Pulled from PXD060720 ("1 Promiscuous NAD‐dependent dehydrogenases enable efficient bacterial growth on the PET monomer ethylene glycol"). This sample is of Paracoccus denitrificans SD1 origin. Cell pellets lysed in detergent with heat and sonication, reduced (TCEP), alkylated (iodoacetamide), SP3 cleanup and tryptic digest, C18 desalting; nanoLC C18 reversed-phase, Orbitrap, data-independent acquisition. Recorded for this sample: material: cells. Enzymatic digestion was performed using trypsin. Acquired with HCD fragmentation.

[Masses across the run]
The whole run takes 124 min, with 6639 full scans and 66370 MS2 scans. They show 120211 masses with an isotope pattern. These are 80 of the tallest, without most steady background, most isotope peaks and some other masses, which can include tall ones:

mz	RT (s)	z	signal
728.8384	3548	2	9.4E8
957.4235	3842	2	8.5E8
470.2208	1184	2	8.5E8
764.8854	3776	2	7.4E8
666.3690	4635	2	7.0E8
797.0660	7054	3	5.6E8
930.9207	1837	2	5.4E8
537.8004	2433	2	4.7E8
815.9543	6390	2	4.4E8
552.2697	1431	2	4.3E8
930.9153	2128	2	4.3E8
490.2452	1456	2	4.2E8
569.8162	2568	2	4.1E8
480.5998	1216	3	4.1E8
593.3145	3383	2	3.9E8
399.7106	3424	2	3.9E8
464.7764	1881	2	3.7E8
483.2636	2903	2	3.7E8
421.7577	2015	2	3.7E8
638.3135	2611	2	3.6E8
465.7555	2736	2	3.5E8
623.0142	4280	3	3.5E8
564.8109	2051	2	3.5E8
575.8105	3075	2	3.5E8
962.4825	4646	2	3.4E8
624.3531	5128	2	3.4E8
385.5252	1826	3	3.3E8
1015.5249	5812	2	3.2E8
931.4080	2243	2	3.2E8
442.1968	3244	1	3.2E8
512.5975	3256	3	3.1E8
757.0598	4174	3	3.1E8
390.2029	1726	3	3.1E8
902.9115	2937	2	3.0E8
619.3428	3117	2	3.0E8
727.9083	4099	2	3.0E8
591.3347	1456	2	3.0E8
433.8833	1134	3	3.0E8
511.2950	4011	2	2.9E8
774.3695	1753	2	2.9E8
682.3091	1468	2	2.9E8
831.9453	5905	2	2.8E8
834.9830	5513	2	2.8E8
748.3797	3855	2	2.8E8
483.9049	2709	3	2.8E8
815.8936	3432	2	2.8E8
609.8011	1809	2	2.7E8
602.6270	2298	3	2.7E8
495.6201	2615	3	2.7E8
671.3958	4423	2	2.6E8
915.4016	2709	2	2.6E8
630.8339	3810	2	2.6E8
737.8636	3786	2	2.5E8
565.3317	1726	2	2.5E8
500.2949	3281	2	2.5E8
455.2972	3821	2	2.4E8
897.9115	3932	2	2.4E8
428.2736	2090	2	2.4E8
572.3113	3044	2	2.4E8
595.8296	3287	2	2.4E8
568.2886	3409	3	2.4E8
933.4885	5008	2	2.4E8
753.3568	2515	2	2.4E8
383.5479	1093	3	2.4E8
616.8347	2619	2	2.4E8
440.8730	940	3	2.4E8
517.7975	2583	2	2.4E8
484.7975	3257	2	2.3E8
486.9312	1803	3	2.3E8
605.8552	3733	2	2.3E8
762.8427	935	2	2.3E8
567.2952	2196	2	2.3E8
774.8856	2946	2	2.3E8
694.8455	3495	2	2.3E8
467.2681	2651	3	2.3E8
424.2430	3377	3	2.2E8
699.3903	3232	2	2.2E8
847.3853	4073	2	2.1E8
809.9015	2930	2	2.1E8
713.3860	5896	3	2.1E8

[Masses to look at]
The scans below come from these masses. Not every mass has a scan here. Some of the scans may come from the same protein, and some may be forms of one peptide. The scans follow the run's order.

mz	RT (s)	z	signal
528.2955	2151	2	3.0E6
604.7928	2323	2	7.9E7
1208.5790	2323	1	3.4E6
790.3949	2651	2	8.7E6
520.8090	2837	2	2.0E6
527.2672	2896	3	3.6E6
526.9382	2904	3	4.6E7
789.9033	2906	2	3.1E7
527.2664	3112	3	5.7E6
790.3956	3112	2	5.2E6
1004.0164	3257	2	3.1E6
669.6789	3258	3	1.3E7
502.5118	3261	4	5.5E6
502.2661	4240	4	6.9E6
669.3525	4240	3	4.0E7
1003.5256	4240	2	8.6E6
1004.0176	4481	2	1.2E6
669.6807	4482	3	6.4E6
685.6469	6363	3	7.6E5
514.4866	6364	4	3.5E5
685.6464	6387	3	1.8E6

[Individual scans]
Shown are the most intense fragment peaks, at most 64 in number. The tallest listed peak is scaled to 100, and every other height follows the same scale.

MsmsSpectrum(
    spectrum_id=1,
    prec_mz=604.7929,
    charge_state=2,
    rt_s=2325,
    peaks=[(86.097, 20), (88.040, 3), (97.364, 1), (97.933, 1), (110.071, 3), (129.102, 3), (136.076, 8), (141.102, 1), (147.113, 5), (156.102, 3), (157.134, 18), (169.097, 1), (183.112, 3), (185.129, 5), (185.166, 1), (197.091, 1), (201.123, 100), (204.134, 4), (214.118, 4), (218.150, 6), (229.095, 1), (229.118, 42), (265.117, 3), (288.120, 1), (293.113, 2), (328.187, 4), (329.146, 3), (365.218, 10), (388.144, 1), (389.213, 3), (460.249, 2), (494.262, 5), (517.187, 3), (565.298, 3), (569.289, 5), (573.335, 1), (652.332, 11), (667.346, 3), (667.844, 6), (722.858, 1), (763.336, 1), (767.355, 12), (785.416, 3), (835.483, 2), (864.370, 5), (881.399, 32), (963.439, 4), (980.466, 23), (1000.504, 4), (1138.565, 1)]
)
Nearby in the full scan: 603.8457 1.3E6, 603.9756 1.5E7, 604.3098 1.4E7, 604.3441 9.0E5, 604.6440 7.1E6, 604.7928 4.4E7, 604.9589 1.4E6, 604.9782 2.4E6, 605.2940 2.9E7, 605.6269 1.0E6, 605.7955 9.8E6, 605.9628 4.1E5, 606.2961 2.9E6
Top hit: DIVNDSAEFAK
Match confidence: secure, 99%
Source protein: Pyruvate dehydrogenase E1 component subunit alpha (pdhA, A1B8W4)
Peak assignments:
y1 147.113
y2 218.150
y3 365.218
y4 494.262
y5 565.298
y6 652.332
y7 767.355
y8 881.399
y9 980.466
b2 229.118
b3 328.187
y1-H2O 129.102
y8-NH3 864.370
y9-NH3 963.439
a1 88.040
a2 201.123
internal-VN 214.118
internal-SAE 288.120
internal-VND 329.146
internal-NDSA 388.144
L/I immonium 86.097

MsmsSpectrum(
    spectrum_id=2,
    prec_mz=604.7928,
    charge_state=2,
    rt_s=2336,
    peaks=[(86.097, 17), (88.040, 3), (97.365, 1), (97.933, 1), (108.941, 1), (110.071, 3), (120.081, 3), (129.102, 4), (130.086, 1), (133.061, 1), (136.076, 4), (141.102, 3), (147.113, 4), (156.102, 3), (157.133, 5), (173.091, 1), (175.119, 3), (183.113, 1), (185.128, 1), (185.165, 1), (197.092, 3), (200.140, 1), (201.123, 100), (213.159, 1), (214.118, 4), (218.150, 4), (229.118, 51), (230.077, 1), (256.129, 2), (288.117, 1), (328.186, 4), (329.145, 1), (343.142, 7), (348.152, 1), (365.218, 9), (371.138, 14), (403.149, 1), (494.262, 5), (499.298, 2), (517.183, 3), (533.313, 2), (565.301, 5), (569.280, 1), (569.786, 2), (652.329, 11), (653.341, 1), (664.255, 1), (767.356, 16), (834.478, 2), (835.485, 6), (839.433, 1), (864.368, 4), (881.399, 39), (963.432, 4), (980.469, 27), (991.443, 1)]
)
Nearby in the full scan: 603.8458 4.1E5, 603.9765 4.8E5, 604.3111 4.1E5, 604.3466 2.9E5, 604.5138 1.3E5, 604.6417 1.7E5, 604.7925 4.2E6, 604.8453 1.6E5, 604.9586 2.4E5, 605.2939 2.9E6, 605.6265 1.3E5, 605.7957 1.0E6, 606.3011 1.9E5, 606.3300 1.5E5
Same precursor as scan 1 and at about the same time. The peaks in common include scan 1's y2, y3, y4, y5, y6, y7, y8 and y9.
Top hit: DIVNDSAEFAK
Match confidence: secure, 99%
Source protein: Pyruvate dehydrogenase E1 component subunit alpha (pdhA, A1B8W4)
Peak assignments:
y1 147.113
y2 218.150
y3 365.218
y4 494.262
y5 565.301
y6 652.329
y7 767.356
y8 881.399
y9 980.469
b2 229.118
b3 328.186
b9 991.443
y1-H2O 129.102
y1-NH3 130.086
y2-H2O 200.140
y8-NH3 864.368
a1 88.040
a2 201.123
internal-IV-CO 185.165
internal-IV 213.159
internal-VN 214.118
internal-ND 230.077
internal-SAE 288.117
internal-VND 329.145
internal-AEF 348.152
internal-DSAE 403.149
L/I immonium 86.097
F immonium 120.081

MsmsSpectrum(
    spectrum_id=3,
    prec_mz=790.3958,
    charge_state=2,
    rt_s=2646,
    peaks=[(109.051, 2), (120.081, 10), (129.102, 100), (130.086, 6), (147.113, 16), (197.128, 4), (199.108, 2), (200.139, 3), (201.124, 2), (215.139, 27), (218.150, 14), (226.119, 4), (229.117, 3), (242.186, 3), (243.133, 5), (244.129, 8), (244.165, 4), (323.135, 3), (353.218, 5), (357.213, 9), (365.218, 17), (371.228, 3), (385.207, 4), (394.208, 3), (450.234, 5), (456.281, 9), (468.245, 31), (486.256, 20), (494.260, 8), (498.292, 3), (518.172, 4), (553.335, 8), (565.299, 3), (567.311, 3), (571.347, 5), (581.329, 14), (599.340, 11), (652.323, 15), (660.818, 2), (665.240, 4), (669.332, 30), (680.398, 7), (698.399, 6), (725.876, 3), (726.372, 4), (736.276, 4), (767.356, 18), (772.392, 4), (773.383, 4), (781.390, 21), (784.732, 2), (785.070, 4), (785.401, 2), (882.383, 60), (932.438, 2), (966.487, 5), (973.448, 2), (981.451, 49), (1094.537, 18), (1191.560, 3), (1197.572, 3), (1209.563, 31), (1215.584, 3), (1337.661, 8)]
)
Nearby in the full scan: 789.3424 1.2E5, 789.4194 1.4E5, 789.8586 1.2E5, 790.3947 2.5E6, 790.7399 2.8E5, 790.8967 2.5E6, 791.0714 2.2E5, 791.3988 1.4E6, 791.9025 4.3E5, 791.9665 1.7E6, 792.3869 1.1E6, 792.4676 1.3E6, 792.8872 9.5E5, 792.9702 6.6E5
Relative to scan 1, the neutral mass is about 371.21 Da heavier. Recurring here: that scan's y1, y2, y3, y4, y5 and y7.
Top hit: EIKDIVN(deam)DSAEFAK
Match confidence: secure, 99%
Source protein: Pyruvate dehydrogenase E1 component subunit alpha (pdhA, A1B8W4)
Peak assignments:
y1 147.113
y2 218.150
y3 365.218
y4 494.260
y5 565.299
y7 767.356
y8 882.383
y9 981.451
y10 1094.537
y11 1209.563
y12 1337.661
y12²⁺ 669.332
y13²⁺ 725.876
b2 243.133
b3 371.228
b4 486.256
b5 599.340
b11 1215.584
y1-H2O 129.102
y1-NH3 130.086
y2-H2O 200.139
y2-NH3 201.124
y11-H2O 1191.560
y12-NH3²⁺ 660.818
b3-H2O 353.218
b4-H2O 468.245
b5-H2O 581.329
b6-H2O 680.398
b11-H2O 1197.572
a2 215.139
a5 571.347
precursor-H2O²⁺ 781.390
internal-DI 229.117
internal-IK 242.186
internal-KD 244.129
internal-IKD 357.213
internal-KDIV 456.281
F immonium 120.081
y13²⁺ M+1 726.372

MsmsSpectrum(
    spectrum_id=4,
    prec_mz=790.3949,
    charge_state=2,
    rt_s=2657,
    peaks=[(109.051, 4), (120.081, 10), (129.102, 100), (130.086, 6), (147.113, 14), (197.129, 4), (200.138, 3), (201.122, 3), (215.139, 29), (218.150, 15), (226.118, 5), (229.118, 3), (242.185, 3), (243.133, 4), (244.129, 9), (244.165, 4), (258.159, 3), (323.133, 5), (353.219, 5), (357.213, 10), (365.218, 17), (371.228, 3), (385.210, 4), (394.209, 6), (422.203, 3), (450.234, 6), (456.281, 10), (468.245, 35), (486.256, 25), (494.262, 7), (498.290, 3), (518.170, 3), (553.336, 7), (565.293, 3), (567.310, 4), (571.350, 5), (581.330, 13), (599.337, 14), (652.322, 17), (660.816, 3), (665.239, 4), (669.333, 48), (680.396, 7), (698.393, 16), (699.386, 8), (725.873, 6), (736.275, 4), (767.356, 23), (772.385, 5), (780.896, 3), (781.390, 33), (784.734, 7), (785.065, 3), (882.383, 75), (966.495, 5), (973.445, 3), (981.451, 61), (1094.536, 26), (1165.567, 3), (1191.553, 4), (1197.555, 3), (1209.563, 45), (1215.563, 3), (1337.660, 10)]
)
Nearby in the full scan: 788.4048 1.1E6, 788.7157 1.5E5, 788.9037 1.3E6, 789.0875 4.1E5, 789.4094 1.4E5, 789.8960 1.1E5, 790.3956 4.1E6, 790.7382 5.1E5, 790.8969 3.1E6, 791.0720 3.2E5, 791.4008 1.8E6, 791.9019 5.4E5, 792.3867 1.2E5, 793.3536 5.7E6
Same precursor as scan 3 and at about the same time. The peaks in common include that scan's y7, y8, y9, y10, y11, y12, y12²⁺ and y13²⁺.
Top hit: EIKDIVN(deam)DSAEFAK
Match confidence: secure, 99%
Source protein: Pyruvate dehydrogenase E1 component subunit alpha (pdhA, A1B8W4)
Peak assignments:
y1 147.113
y2 218.150
y3 365.218
y4 494.262
y5 565.293
y7 767.356
y8 882.383
y9 981.451
y10 1094.536
y11 1209.563
y12 1337.660
y12²⁺ 669.333
y13²⁺ 725.873
b2 243.133
b3 371.228
b4 486.256
b5 599.337
b11 1215.563
y1-H2O 129.102
y1-NH3 130.086
y2-H2O 200.138
y2-NH3 201.122
y11-H2O 1191.553
y12-NH3²⁺ 660.816
b3-H2O 353.219
b4-H2O 468.245
b5-H2O 581.330
b6-H2O 680.396
b11-H2O 1197.555
a2 215.139
precursor-H2O²⁺ 781.390
internal-DI 229.118
internal-IK 242.185
internal-KD 244.129
internal-IKD 357.213
internal-KDIV 456.281
F immonium 120.081

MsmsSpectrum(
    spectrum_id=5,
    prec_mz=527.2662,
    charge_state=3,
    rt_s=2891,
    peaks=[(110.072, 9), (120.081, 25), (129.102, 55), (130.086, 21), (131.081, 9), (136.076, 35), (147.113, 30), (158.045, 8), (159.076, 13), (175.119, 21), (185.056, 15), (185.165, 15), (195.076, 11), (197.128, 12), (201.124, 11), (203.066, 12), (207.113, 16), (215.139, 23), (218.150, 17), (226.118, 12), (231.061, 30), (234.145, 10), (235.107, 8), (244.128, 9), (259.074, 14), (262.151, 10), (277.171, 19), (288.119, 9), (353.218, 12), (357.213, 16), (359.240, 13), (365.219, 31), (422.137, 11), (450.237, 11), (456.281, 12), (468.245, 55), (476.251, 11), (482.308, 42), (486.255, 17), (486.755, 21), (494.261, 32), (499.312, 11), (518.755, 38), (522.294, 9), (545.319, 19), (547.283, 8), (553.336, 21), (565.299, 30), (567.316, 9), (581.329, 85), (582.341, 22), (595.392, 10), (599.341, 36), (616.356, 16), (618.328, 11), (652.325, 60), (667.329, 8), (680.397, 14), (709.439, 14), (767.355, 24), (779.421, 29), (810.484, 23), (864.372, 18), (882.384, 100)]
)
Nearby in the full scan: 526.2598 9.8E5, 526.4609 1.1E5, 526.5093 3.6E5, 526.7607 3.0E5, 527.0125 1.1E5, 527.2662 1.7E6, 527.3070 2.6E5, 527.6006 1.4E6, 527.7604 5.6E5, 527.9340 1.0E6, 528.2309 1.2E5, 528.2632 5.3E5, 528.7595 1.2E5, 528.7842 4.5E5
The same neutral mass as scan 3, at another charge, but 4 min later. Shared peaks include that scan's b5, y1, y2, y3, y4, y5, y7 and y8.
Top hit: EIKDIVN(deam)DSAEFAK
Match confidence: secure, 99%
Source protein: Pyruvate dehydrogenase E1 component subunit alpha (pdhA, A1B8W4)
Peak assignments:
y1 147.113
y2 218.150
y3 365.219
y4 494.261
y5 565.299
y6 652.325
y7 767.355
y8 882.384
b4 486.255
b5 599.341
y1-H2O 129.102
y1-NH3 130.086
y2-NH3 201.124
y4-H2O 476.251
y5-H2O 547.283
y8-H2O 864.372
b3-H2O 353.218
b4-H2O 468.245
b5-H2O 581.329
b6-H2O 680.397
a2 215.139
internal-SA-CO 131.081
internal-SA 159.076
internal-DS-H2O 185.056
internal-DS 203.066
internal-N(deam)D 231.061
internal-KD 244.128
internal-SAE 288.119
internal-IKD 357.213
internal-KDIV 456.281
F immonium 120.081

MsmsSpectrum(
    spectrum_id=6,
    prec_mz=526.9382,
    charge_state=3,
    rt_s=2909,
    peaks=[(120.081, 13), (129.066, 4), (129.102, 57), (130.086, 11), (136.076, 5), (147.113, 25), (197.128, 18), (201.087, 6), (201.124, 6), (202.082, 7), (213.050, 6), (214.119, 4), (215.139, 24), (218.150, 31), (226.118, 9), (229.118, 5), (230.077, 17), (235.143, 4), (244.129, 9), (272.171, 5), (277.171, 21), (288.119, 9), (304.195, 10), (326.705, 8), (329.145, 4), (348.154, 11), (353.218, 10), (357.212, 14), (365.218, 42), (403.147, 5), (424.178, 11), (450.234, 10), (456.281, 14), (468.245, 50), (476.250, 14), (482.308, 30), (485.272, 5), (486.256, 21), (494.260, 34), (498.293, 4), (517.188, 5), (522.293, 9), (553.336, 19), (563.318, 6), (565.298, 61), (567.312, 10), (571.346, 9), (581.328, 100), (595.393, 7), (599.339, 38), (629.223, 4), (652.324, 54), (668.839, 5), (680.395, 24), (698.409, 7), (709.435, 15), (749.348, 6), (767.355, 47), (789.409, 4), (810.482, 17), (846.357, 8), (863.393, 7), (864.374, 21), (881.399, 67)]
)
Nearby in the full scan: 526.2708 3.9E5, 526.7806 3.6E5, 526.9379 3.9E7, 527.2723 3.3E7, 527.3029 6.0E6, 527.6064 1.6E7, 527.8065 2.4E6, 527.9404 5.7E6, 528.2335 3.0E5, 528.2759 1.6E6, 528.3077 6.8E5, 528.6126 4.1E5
Compared with scan 4, this peptide measures about 0.98 Da lighter. Shared peaks include scan 4's b4, b5, y1, y2, y3, y4, y5 and y7. Moved by the same mass, divided by the ion's charge: scan 4's y8 to 881.399, y12²⁺ to 668.839.
Top hit: EIKDIVNDSAEFAK
Match confidence: secure, 99%
Source protein: Pyruvate dehydrogenase E1 component subunit alpha (pdhA, A1B8W4)
Peak assignments:
y1 147.113
y2 218.150
y3 365.218
y4 494.260
y5 565.298
y6 652.324
y7 767.355
y8 881.399
y12²⁺ 668.839
b4 486.256
b5 599.339
b6 698.409
y1-H2O 129.102
y1-NH3 130.086
y2-NH3 201.124
y4-H2O 476.250
y7-H2O 749.348
y8-H2O 863.393
y8-NH3 864.374
b3-H2O 353.218
b4-H2O 468.245
b5-H2O 581.328
b6-H2O 680.395
a2 215.139
a5 571.346
internal-AE 201.087
internal-ND-CO 202.082
internal-VN 214.119
internal-DI 229.118
internal-ND 230.077
internal-KD 244.129
internal-SAE 288.119
internal-VND 329.145
internal-AEF 348.154
internal-IKD 357.212
internal-DSAE 403.147
internal-KDIV 456.281
F immonium 120.081

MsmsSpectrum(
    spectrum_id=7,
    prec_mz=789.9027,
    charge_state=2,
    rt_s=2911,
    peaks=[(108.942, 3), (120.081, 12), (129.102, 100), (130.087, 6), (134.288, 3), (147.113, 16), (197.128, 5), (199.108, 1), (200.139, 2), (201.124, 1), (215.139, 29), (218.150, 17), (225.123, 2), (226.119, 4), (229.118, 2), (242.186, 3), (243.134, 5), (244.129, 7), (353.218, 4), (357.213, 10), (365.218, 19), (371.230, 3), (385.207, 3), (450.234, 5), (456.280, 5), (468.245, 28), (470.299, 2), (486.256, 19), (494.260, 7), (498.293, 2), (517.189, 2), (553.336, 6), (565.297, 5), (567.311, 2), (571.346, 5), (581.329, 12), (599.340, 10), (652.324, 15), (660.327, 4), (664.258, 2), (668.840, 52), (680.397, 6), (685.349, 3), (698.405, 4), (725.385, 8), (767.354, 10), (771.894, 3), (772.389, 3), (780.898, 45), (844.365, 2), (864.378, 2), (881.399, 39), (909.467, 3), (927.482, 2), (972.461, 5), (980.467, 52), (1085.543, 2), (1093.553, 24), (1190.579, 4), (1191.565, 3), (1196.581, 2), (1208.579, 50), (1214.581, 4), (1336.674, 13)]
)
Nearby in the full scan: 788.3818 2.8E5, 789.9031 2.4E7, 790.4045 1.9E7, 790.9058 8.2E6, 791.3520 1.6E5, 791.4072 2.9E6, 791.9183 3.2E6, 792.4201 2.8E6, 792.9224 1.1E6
Same neutral mass as scan 6, at another charge and at about the same time. The peaks in common include that scan's y2, y3, y4, y5, y6, y7, y8 and y12²⁺.
Top hit: EIKDIVNDSAEFAK
Match confidence: secure, 99%
Source protein: Pyruvate dehydrogenase E1 component subunit alpha (pdhA, A1B8W4)
Peak assignments:
y1 147.113
y2 218.150
y3 365.218
y4 494.260
y5 565.297
y6 652.324
y7 767.354
y8 881.399
y9 980.467
y10 1093.553
y11 1208.579
y12 1336.674
y12²⁺ 668.840
y13²⁺ 725.385
b2 243.134
b3 371.230
b4 486.256
b5 599.340
b6 698.405
b8 927.482
b10 1085.543
b11 1214.581
y1-H2O 129.102
y1-NH3 130.087
y2-H2O 200.139
y2-NH3 201.124
y8-NH3 864.378
y12-NH3²⁺ 660.327
b2-H2O 225.123
b3-H2O 353.218
b4-H2O 468.245
b5-H2O 581.329
b6-H2O 680.397
b8-H2O 909.467
b11-H2O 1196.581
a2 215.139
a5 571.346
precursor-H2O²⁺ 780.898
internal-DI 229.118
internal-IK 242.186
internal-KD 244.129
internal-IKD 357.213
internal-KDIV 456.280
internal-IKDI 470.299
F immonium 120.081

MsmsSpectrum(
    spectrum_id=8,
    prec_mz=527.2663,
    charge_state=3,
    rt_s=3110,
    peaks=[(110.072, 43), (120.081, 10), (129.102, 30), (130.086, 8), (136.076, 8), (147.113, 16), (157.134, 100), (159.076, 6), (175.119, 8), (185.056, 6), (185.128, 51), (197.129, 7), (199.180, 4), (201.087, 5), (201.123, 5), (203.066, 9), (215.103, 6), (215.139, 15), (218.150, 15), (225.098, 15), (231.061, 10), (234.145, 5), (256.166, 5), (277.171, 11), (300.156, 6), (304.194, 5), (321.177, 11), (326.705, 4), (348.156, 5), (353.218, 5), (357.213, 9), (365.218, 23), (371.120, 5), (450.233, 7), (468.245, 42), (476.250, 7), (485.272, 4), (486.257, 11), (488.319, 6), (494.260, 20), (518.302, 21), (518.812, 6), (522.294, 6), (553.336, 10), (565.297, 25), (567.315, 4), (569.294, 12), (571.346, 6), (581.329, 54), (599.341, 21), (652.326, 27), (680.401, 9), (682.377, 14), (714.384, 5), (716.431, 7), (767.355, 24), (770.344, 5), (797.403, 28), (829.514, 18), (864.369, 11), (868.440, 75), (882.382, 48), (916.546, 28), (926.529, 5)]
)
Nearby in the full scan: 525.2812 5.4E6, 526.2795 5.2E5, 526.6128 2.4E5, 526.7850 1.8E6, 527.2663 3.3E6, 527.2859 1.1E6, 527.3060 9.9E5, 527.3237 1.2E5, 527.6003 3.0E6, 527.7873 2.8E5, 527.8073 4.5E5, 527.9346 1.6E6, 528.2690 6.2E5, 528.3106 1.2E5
The same neutral mass as scan 3, in a different charge state, but 8 min later. The peaks in common include that scan's b5, y1, y2, y3, y4, y5, y7 and y8.
Top hit: EIKDIVN(deam)DSAEFAK
Match confidence: secure, 99%
Source protein: Pyruvate dehydrogenase E1 component subunit alpha (pdhA, A1B8W4)
Peak assignments:
y1 147.113
y2 218.150
y3 365.218
y4 494.260
y5 565.297
y6 652.326
y7 767.355
y8 882.382
b4 486.257
b5 599.341
y1-H2O 129.102
y1-NH3 130.086
y2-NH3 201.123
y4-H2O 476.250
y8-H2O 864.369
b3-H2O 353.218
b4-H2O 468.245
b5-H2O 581.329
b6-H2O 680.401
a2 215.139
a5 571.346
internal-AEF 348.156
internal-IKD 357.213
F immonium 120.081

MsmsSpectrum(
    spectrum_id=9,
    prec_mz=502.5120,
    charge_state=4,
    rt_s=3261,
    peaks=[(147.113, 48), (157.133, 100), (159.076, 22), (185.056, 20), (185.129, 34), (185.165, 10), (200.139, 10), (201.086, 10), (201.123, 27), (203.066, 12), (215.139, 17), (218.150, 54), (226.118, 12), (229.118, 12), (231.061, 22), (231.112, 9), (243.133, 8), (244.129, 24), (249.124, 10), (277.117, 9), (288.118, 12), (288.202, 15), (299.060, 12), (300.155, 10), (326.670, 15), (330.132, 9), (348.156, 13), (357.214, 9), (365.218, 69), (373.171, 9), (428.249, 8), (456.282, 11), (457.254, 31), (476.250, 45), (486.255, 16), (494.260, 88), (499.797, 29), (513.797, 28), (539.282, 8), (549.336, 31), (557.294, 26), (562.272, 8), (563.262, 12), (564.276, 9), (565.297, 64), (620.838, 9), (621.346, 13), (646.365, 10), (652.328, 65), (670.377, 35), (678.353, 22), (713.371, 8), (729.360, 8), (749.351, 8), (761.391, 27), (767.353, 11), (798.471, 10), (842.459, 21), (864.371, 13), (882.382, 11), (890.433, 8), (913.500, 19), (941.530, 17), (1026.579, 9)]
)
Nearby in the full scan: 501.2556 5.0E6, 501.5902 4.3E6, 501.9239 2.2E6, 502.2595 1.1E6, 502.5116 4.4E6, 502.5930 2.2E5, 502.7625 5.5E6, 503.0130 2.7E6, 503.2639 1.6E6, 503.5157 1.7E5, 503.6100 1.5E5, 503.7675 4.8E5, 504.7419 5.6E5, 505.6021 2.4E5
Compared with scan 8, the neutral mass is about 427.24 Da heavier. The peaks in common include that scan's y1, y2, y3, y4, y5, y6, y7 and y8. Shifted by that mass: that scan's b4 to 913.500 (b8 here), b5 to 1026.579 (b9 here).
Top hit: AIDKEIKDIVN(deam)DSAEFAK
Match confidence: secure, 99%
Source protein: Pyruvate dehydrogenase E1 component subunit alpha (pdhA, A1B8W4)
Peak assignments:
y1 147.113
y2 218.150
y3 365.218
y4 494.260
y5 565.297
y6 652.328
y6²⁺ 326.670
y7 767.353
y8 882.382
b2 185.129
b3 300.155
b4 428.249
b5 557.294
b6 670.377
b7 798.471
b8 913.500
b8²⁺ 457.254
b9 1026.579
b9²⁺ 513.797
b11²⁺ 620.838
b12²⁺ 678.353
y2-H2O 200.139
y2-NH3 201.123
y4-H2O 476.250
y7-H2O 749.351
y8-H2O 864.371
b5-H2O 539.282
a2 157.133
internal-SA 159.076
internal-DS-H2O 185.056
internal-AE 201.086
internal-DS 203.066
internal-EI-CO 215.139
internal-ID 229.118
internal-N(deam)D 231.061
internal-EI 243.133
internal-DK 244.129
internal-EF-CO 249.124
internal-EF 277.117
internal-SAE 288.118
internal-AEF 348.156
internal-IDK 357.214
internal-DKE 373.171
internal-KDIV 456.282
internal-IDKE 486.255

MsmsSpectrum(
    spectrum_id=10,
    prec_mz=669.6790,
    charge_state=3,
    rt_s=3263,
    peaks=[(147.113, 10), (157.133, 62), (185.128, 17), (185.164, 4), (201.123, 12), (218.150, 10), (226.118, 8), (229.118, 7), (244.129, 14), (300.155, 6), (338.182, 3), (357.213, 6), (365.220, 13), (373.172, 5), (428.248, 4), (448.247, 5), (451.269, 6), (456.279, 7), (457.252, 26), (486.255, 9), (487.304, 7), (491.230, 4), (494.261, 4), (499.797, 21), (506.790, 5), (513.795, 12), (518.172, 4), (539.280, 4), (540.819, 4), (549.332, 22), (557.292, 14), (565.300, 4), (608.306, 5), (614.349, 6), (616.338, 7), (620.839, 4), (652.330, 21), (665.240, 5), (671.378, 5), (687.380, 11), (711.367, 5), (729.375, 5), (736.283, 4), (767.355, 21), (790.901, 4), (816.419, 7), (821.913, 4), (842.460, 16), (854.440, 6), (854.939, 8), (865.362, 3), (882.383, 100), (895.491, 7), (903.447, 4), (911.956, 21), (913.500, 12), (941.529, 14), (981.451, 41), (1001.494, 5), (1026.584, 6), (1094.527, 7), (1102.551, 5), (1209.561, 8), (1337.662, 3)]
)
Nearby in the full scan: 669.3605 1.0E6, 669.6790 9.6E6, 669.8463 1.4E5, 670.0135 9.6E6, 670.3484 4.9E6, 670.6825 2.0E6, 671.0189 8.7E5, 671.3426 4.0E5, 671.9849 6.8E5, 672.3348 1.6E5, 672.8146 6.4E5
The same neutral mass as scan 9, at another charge and at about the same time. The peaks in common include scan 9's y1, y2, y3, y4, y5, y6, y7 and y8.
Top hit: AIDKEIKDIVN(deam)DSAEFAK
Match confidence: secure, 99%
Source protein: Pyruvate dehydrogenase E1 component subunit alpha (pdhA, A1B8W4)
Peak assignments:
y1 147.113
y2 218.150
y3 365.220
y4 494.261
y5 565.300
y6 652.330
y7 767.355
y8 882.383
y9 981.451
y9²⁺ 491.230
y10 1094.527
y11 1209.561
y12 1337.662
y15²⁺ 854.440
y16²⁺ 911.956
y16³⁺ 608.306
b2 185.128
b3 300.155
b4 428.248
b5 557.292
b8 913.500
b8²⁺ 457.252
b9 1026.584
b9²⁺ 513.795
b11²⁺ 620.839
b15²⁺ 821.913
y2-NH3 201.123
y8-NH3 865.362
y16-NH3²⁺ 903.447
b5-H2O 539.280
b8-H2O 895.491
b8-H2O²⁺ 448.247
a2 157.133
internal-ID 229.118
internal-DK 244.129
internal-IDK 357.213
internal-DKE 373.172
internal-KDIV 456.279
internal-IDKE 486.255
y15²⁺ M+1 854.939

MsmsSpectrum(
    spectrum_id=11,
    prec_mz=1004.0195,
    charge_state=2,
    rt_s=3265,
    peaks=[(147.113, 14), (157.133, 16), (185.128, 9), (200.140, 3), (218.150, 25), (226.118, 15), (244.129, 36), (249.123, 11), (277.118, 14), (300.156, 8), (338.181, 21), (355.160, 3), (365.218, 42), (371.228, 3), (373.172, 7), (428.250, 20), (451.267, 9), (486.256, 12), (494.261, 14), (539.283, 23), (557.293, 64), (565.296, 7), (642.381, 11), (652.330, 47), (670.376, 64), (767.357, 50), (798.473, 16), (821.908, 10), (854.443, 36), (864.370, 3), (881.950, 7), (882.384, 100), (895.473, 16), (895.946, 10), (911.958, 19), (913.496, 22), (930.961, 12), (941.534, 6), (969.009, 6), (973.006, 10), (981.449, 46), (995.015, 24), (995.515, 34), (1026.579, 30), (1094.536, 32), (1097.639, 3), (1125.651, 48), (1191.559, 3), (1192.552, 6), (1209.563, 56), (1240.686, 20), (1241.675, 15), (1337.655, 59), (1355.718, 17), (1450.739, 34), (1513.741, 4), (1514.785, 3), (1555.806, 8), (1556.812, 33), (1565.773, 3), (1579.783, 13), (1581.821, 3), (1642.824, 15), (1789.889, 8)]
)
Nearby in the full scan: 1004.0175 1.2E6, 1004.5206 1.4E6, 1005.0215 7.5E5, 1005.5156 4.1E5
The same neutral mass as scan 9, in a different charge state and at about the same time. Shared peaks include that scan's y1, y2, y3, y4, y5, y6, y7 and y8.
Top hit: AIDKEIKDIVN(deam)DSAEFAK
Match confidence: secure, 99%
Source protein: Pyruvate dehydrogenase E1 component subunit alpha (pdhA, A1B8W4)
Peak assignments:
y1 147.113
y2 218.150
y3 365.218
y4 494.261
y5 565.296
y6 652.330
y7 767.357
y8 882.384
y9 981.449
y10 1094.536
y11 1209.563
y12 1337.655
y13 1450.739
y14 1579.783
y15²⁺ 854.443
y16²⁺ 911.958
b2 185.128
b3 300.156
b4 428.250
b5 557.293
b6 670.376
b7 798.473
b8 913.496
b9 1026.579
b10 1125.651
b11 1240.686
b15 1642.824
b15²⁺ 821.908
b16 1789.889
b17²⁺ 930.961
y2-H2O 200.140
y8-H2O 864.370
y11-H2O 1191.559
b5-H2O 539.283
a2 157.133
a6 642.381
precursor-H2O²⁺ 995.015
internal-DK 244.129
internal-EF-CO 249.123
internal-EF 277.118
internal-DKE-H2O 355.160
internal-KEI 371.228
internal-DKE 373.172
internal-IDKE 486.256
precursor-H2O²⁺ M+1 995.515

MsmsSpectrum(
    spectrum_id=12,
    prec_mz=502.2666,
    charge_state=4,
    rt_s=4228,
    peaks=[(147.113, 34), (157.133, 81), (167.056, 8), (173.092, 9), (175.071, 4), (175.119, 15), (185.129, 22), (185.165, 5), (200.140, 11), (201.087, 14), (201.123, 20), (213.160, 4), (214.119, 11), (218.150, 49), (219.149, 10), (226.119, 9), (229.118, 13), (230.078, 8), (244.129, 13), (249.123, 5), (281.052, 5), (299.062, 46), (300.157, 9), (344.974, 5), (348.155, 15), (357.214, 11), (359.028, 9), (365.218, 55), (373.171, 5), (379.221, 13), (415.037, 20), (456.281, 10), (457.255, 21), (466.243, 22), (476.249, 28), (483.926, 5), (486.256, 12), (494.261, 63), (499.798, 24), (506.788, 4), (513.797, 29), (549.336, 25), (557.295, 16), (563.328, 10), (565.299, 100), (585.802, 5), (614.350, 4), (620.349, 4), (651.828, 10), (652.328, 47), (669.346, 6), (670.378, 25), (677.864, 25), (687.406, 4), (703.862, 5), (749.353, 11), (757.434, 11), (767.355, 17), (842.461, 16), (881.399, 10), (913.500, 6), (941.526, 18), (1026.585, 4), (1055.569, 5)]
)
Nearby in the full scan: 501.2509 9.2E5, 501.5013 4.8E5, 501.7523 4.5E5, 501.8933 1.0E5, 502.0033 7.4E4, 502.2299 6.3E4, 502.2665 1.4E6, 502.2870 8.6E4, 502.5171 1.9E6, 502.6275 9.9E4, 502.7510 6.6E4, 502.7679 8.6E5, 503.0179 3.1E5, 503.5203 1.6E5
Against scan 10, this peptide measures about 0.98 Da lighter. The peaks in common include scan 10's b9²⁺, y1, y2, y3, y4, y5, y6 and y7. Shifted by that mass, divided by the ion's charge: scan 10's b11²⁺ to 620.349, y8 to 881.399.
Top hit: AIDKEIKDIVNDSAEFAK
Match confidence: secure, 99%
Source protein: Pyruvate dehydrogenase E1 component subunit alpha (pdhA, A1B8W4)
Peak assignments:
y1 147.113
y2 218.150
y3 365.218
y4 494.261
y5 565.299
y6 652.328
y7 767.355
y8 881.399
y13³⁺ 483.926
b2 185.129
b3 300.157
b5 557.295
b6 670.378
b8 913.500
b8²⁺ 457.255
b9 1026.585
b9²⁺ 513.797
b10²⁺ 563.328
b11²⁺ 620.349
b12²⁺ 677.864
y2-H2O 200.140
y2-NH3 201.123
y4-H2O 476.249
y7-H2O 749.353
b12-NH3²⁺ 669.346
a2 157.133
internal-AE-CO 173.092
internal-IV-CO 185.165
internal-AE 201.087
internal-IV 213.160
internal-VN 214.119
internal-ID 229.118
internal-ND 230.078
internal-DK 244.129
internal-AEF 348.155
internal-IDK 357.214
internal-DKE 373.171
internal-KDIV 456.281
internal-IDKE 486.256

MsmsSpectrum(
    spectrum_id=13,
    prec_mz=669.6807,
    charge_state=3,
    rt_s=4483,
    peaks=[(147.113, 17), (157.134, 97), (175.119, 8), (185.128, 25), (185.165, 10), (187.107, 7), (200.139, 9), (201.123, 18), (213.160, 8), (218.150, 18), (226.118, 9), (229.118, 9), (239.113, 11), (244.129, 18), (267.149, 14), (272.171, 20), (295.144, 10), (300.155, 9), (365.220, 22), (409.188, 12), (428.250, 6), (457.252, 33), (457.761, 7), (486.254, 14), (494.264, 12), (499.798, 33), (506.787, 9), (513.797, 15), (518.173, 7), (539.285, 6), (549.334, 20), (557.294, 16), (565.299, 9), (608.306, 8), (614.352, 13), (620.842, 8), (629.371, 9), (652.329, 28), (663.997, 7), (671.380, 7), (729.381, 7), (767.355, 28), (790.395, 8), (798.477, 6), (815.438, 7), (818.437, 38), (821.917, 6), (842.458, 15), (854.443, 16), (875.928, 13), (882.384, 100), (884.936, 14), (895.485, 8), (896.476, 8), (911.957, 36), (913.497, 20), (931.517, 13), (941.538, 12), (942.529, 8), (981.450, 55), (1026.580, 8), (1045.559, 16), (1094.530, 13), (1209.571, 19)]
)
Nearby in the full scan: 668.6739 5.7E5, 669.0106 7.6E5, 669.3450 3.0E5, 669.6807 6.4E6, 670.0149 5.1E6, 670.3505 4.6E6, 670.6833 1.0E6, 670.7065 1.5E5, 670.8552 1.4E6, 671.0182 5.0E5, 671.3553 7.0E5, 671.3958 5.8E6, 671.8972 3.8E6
Same neutral mass as scan 9, at another charge, but 20 min later. Shared peaks include scan 9's y1, y2, y3, y4, y5, y6, y7 and y8.
Top hit: AIDKEIKDIVN(deam)DSAEFAK
Match confidence: secure, 99%
Source protein: Pyruvate dehydrogenase E1 component subunit alpha (pdhA, A1B8W4)
Peak assignments:
y1 147.113
y2 218.150
y3 365.220
y4 494.264
y5 565.299
y6 652.329
y7 767.355
y8 882.384
y9 981.450
y10 1094.530
y11 1209.571
y14²⁺ 790.395
y15²⁺ 854.443
y16²⁺ 911.957
y16³⁺ 608.306
b2 185.128
b3 300.155
b4 428.250
b5 557.294
b7 798.477
b8 913.497
b8²⁺ 457.252
b9 1026.580
b9²⁺ 513.797
b11²⁺ 620.842
b15²⁺ 821.917
y2-H2O 200.139
y2-NH3 201.123
b5-H2O 539.285
b8-H2O 895.485
b8-NH3 896.476
a2 157.134
internal-IV-CO 185.165
internal-IV 213.160
internal-ID 229.118
internal-DK 244.129
internal-IDKE 486.254

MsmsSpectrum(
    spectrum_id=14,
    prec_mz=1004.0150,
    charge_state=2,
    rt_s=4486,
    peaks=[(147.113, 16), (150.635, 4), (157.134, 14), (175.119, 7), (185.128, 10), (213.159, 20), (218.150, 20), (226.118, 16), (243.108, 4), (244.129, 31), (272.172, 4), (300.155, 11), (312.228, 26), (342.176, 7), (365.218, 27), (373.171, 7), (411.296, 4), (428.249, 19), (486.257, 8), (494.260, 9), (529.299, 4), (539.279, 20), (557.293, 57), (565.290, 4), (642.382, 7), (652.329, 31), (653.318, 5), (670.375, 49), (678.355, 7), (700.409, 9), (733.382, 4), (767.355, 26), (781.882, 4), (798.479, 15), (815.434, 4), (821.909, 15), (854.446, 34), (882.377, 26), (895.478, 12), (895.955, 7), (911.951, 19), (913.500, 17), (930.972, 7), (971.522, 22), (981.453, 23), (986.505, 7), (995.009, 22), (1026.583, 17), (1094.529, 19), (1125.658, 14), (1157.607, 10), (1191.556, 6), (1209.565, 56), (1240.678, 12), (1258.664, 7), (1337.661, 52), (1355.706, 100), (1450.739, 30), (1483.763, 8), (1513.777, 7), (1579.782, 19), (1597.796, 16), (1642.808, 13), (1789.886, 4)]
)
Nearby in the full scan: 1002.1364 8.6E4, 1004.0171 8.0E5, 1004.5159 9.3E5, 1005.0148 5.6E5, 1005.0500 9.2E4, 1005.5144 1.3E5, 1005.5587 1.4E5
The same neutral mass as scan 10, in a different charge state, but 20 min later. Recurring here: scan 10's y7, y8, y9, y10, y11, y12, y15²⁺ and y16²⁺.
Top hit: AIDKEIKDIVN(deam)DSAEFAK
Match confidence: secure, 99%
Source protein: Pyruvate dehydrogenase E1 component subunit alpha (pdhA, A1B8W4)
Peak assignments:
y1 147.113
y2 218.150
y3 365.218
y4 494.260
y6 652.329
y7 767.355
y8 882.377
y9 981.453
y10 1094.529
y11 1209.565
y12 1337.661
y13 1450.739
y14 1579.782
y15²⁺ 854.446
y16²⁺ 911.951
b2 185.128
b3 300.155
b4 428.249
b5 557.293
b6 670.375
b7 798.479
b8 913.500
b9 1026.583
b10 1125.658
b11 1240.678
b12 1355.706
b12²⁺ 678.355
b14 1513.777
b15 1642.808
b15²⁺ 821.909
b16 1789.886
b17²⁺ 930.972
y11-H2O 1191.556
y14-NH3²⁺ 781.882
b5-H2O 539.279
b8-H2O 895.478
a2 157.134
a5 529.299
a6 642.382
precursor-H2O²⁺ 995.009
internal-IV 213.159
internal-DK 244.129
internal-DKE 373.171
internal-IDKE 486.257

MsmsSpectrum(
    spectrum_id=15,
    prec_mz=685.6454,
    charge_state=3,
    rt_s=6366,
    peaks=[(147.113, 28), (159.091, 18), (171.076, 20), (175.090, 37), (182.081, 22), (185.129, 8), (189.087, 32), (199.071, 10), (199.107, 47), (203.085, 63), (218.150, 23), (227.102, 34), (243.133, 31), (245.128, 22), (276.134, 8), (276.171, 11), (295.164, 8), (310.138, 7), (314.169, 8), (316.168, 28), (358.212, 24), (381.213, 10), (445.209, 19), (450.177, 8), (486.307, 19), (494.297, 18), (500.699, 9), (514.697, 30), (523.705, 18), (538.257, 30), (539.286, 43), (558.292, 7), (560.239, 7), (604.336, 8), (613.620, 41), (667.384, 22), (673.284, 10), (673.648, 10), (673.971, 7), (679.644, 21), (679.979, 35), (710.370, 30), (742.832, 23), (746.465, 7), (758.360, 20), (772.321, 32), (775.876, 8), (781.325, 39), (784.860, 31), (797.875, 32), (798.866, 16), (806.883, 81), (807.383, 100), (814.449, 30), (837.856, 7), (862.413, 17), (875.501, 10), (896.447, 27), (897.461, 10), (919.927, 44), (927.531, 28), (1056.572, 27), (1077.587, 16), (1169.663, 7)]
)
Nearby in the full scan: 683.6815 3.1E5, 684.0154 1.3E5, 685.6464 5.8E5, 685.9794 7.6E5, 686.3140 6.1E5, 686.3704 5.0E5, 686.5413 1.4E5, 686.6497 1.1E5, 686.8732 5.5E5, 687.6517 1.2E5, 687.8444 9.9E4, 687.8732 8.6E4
Top hit: ESPEPPLEELWTDIYAK with a calcium ion in place of two protons (+37.947 Da); the site is not settled
Match confidence: probable, 90%
Source protein: Pyruvate dehydrogenase E1 component subunit alpha (pdhA, A1B8W4)
Peak assignments:
y1 147.113
y2 218.150
y3 381.213
y4 494.297
y6 710.370
y7 896.447
y12²⁺ 758.360
y13²⁺ 806.883
y15²⁺ 919.927
y15³⁺ 613.620
y13-H2O²⁺ 797.875
b2-H2O 199.071
a2 189.087
precursor-H2O³⁺ 679.644
W immonium 159.091
precursor-H2O³⁺ M+1 679.979
y13²⁺ M+1 807.383

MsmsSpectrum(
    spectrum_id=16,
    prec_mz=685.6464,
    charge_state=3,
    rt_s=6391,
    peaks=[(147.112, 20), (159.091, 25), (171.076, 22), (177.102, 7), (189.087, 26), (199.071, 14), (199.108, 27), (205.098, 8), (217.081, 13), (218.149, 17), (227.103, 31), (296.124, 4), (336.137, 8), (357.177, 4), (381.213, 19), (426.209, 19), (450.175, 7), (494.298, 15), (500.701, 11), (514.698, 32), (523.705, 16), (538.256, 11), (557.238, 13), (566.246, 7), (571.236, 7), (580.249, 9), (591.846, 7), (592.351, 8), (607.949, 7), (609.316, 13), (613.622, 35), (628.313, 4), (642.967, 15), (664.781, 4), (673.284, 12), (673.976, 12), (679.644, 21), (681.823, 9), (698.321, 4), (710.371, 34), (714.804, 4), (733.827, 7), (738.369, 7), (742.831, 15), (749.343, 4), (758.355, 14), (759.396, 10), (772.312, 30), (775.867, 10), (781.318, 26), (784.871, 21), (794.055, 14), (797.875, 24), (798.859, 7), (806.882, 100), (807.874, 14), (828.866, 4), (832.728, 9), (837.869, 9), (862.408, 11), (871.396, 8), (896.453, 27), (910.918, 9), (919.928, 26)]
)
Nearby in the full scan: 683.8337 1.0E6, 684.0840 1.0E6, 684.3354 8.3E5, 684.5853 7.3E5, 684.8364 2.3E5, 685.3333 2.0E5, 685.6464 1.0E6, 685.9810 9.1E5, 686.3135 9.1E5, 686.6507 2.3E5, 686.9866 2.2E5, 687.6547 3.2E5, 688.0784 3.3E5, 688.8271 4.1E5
The same precursor as scan 15 and at about the same time. The peaks in common include scan 15's y3, y4, y6, y7, y12²⁺, y13²⁺, y15²⁺ and y15³⁺.
Top hit: ESPEPPLEELWTDIYAK, carrying a calcium ion in place of two protons (+37.947 Da) at an undetermined site
Match confidence: probable, 90%
Source protein: Pyruvate dehydrogenase E1 component subunit alpha (pdhA, A1B8W4)
Peak assignments:
y1 147.112
y2 218.149
y3 381.213
y4 494.298
y6 710.371
y7 896.453
y12²⁺ 758.355
y13²⁺ 806.882
y14²⁺ 871.396
y15²⁺ 919.928
y15³⁺ 613.622
b2 217.081
y12-H2O²⁺ 749.343
y13-H2O²⁺ 797.875
y15-H2O²⁺ 910.918
b2-H2O 199.071
b3-H2O 296.124
a2 189.087
precursor-H2O³⁺ 679.644
internal-PE-CO 199.108
internal-PE 227.103
W immonium 159.091

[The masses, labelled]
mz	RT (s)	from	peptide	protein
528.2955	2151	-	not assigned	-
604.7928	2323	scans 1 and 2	DIVNDSAEFAK	pdhA
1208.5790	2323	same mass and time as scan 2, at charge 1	DIVNDSAEFAK	pdhA
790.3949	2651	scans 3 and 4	EIKDIVN(deam)DSAEFAK	pdhA
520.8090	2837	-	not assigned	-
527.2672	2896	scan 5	EIKDIVN(deam)DSAEFAK	pdhA
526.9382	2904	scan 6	EIKDIVNDSAEFAK	pdhA
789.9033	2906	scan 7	EIKDIVNDSAEFAK	pdhA
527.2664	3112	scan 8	EIKDIVN(deam)DSAEFAK	pdhA
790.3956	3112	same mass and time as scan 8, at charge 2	EIKDIVN(deam)DSAEFAK	pdhA
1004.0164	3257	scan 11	AIDKEIKDIVN(deam)DSAEFAK	pdhA
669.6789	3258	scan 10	AIDKEIKDIVN(deam)DSAEFAK	pdhA
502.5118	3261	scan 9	AIDKEIKDIVN(deam)DSAEFAK	pdhA
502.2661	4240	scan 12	AIDKEIKDIVNDSAEFAK	pdhA
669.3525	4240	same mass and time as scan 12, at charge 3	AIDKEIKDIVNDSAEFAK	pdhA
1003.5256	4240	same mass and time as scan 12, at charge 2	AIDKEIKDIVNDSAEFAK	pdhA
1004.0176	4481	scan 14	AIDKEIKDIVN(deam)DSAEFAK	pdhA
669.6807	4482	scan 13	AIDKEIKDIVN(deam)DSAEFAK	pdhA
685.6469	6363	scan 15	ESPEPPLEELWTDIYAK plus a calcium ion in place of two protons (+37.947 Da), site not determined	pdhA
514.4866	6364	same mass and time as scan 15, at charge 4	ESPEPPLEELWTDIYAK, carrying a calcium ion in place of two protons (+37.947 Da) at an undetermined site	pdhA
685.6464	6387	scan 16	ESPEPPLEELWTDIYAK + a calcium ion in place of two protons (+37.947 Da) (site open)	pdhA

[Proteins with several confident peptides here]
- Scans 1, 2, 3, 4, 5, 6, 7, 8, 9, 10, 11, 12, 13, 14, 15 and 16: 4 peptides of Pyruvate dehydrogenase E1 component subunit alpha (pdhA, A1B8W4). These scans cover residues 298-332 of its 343 residues.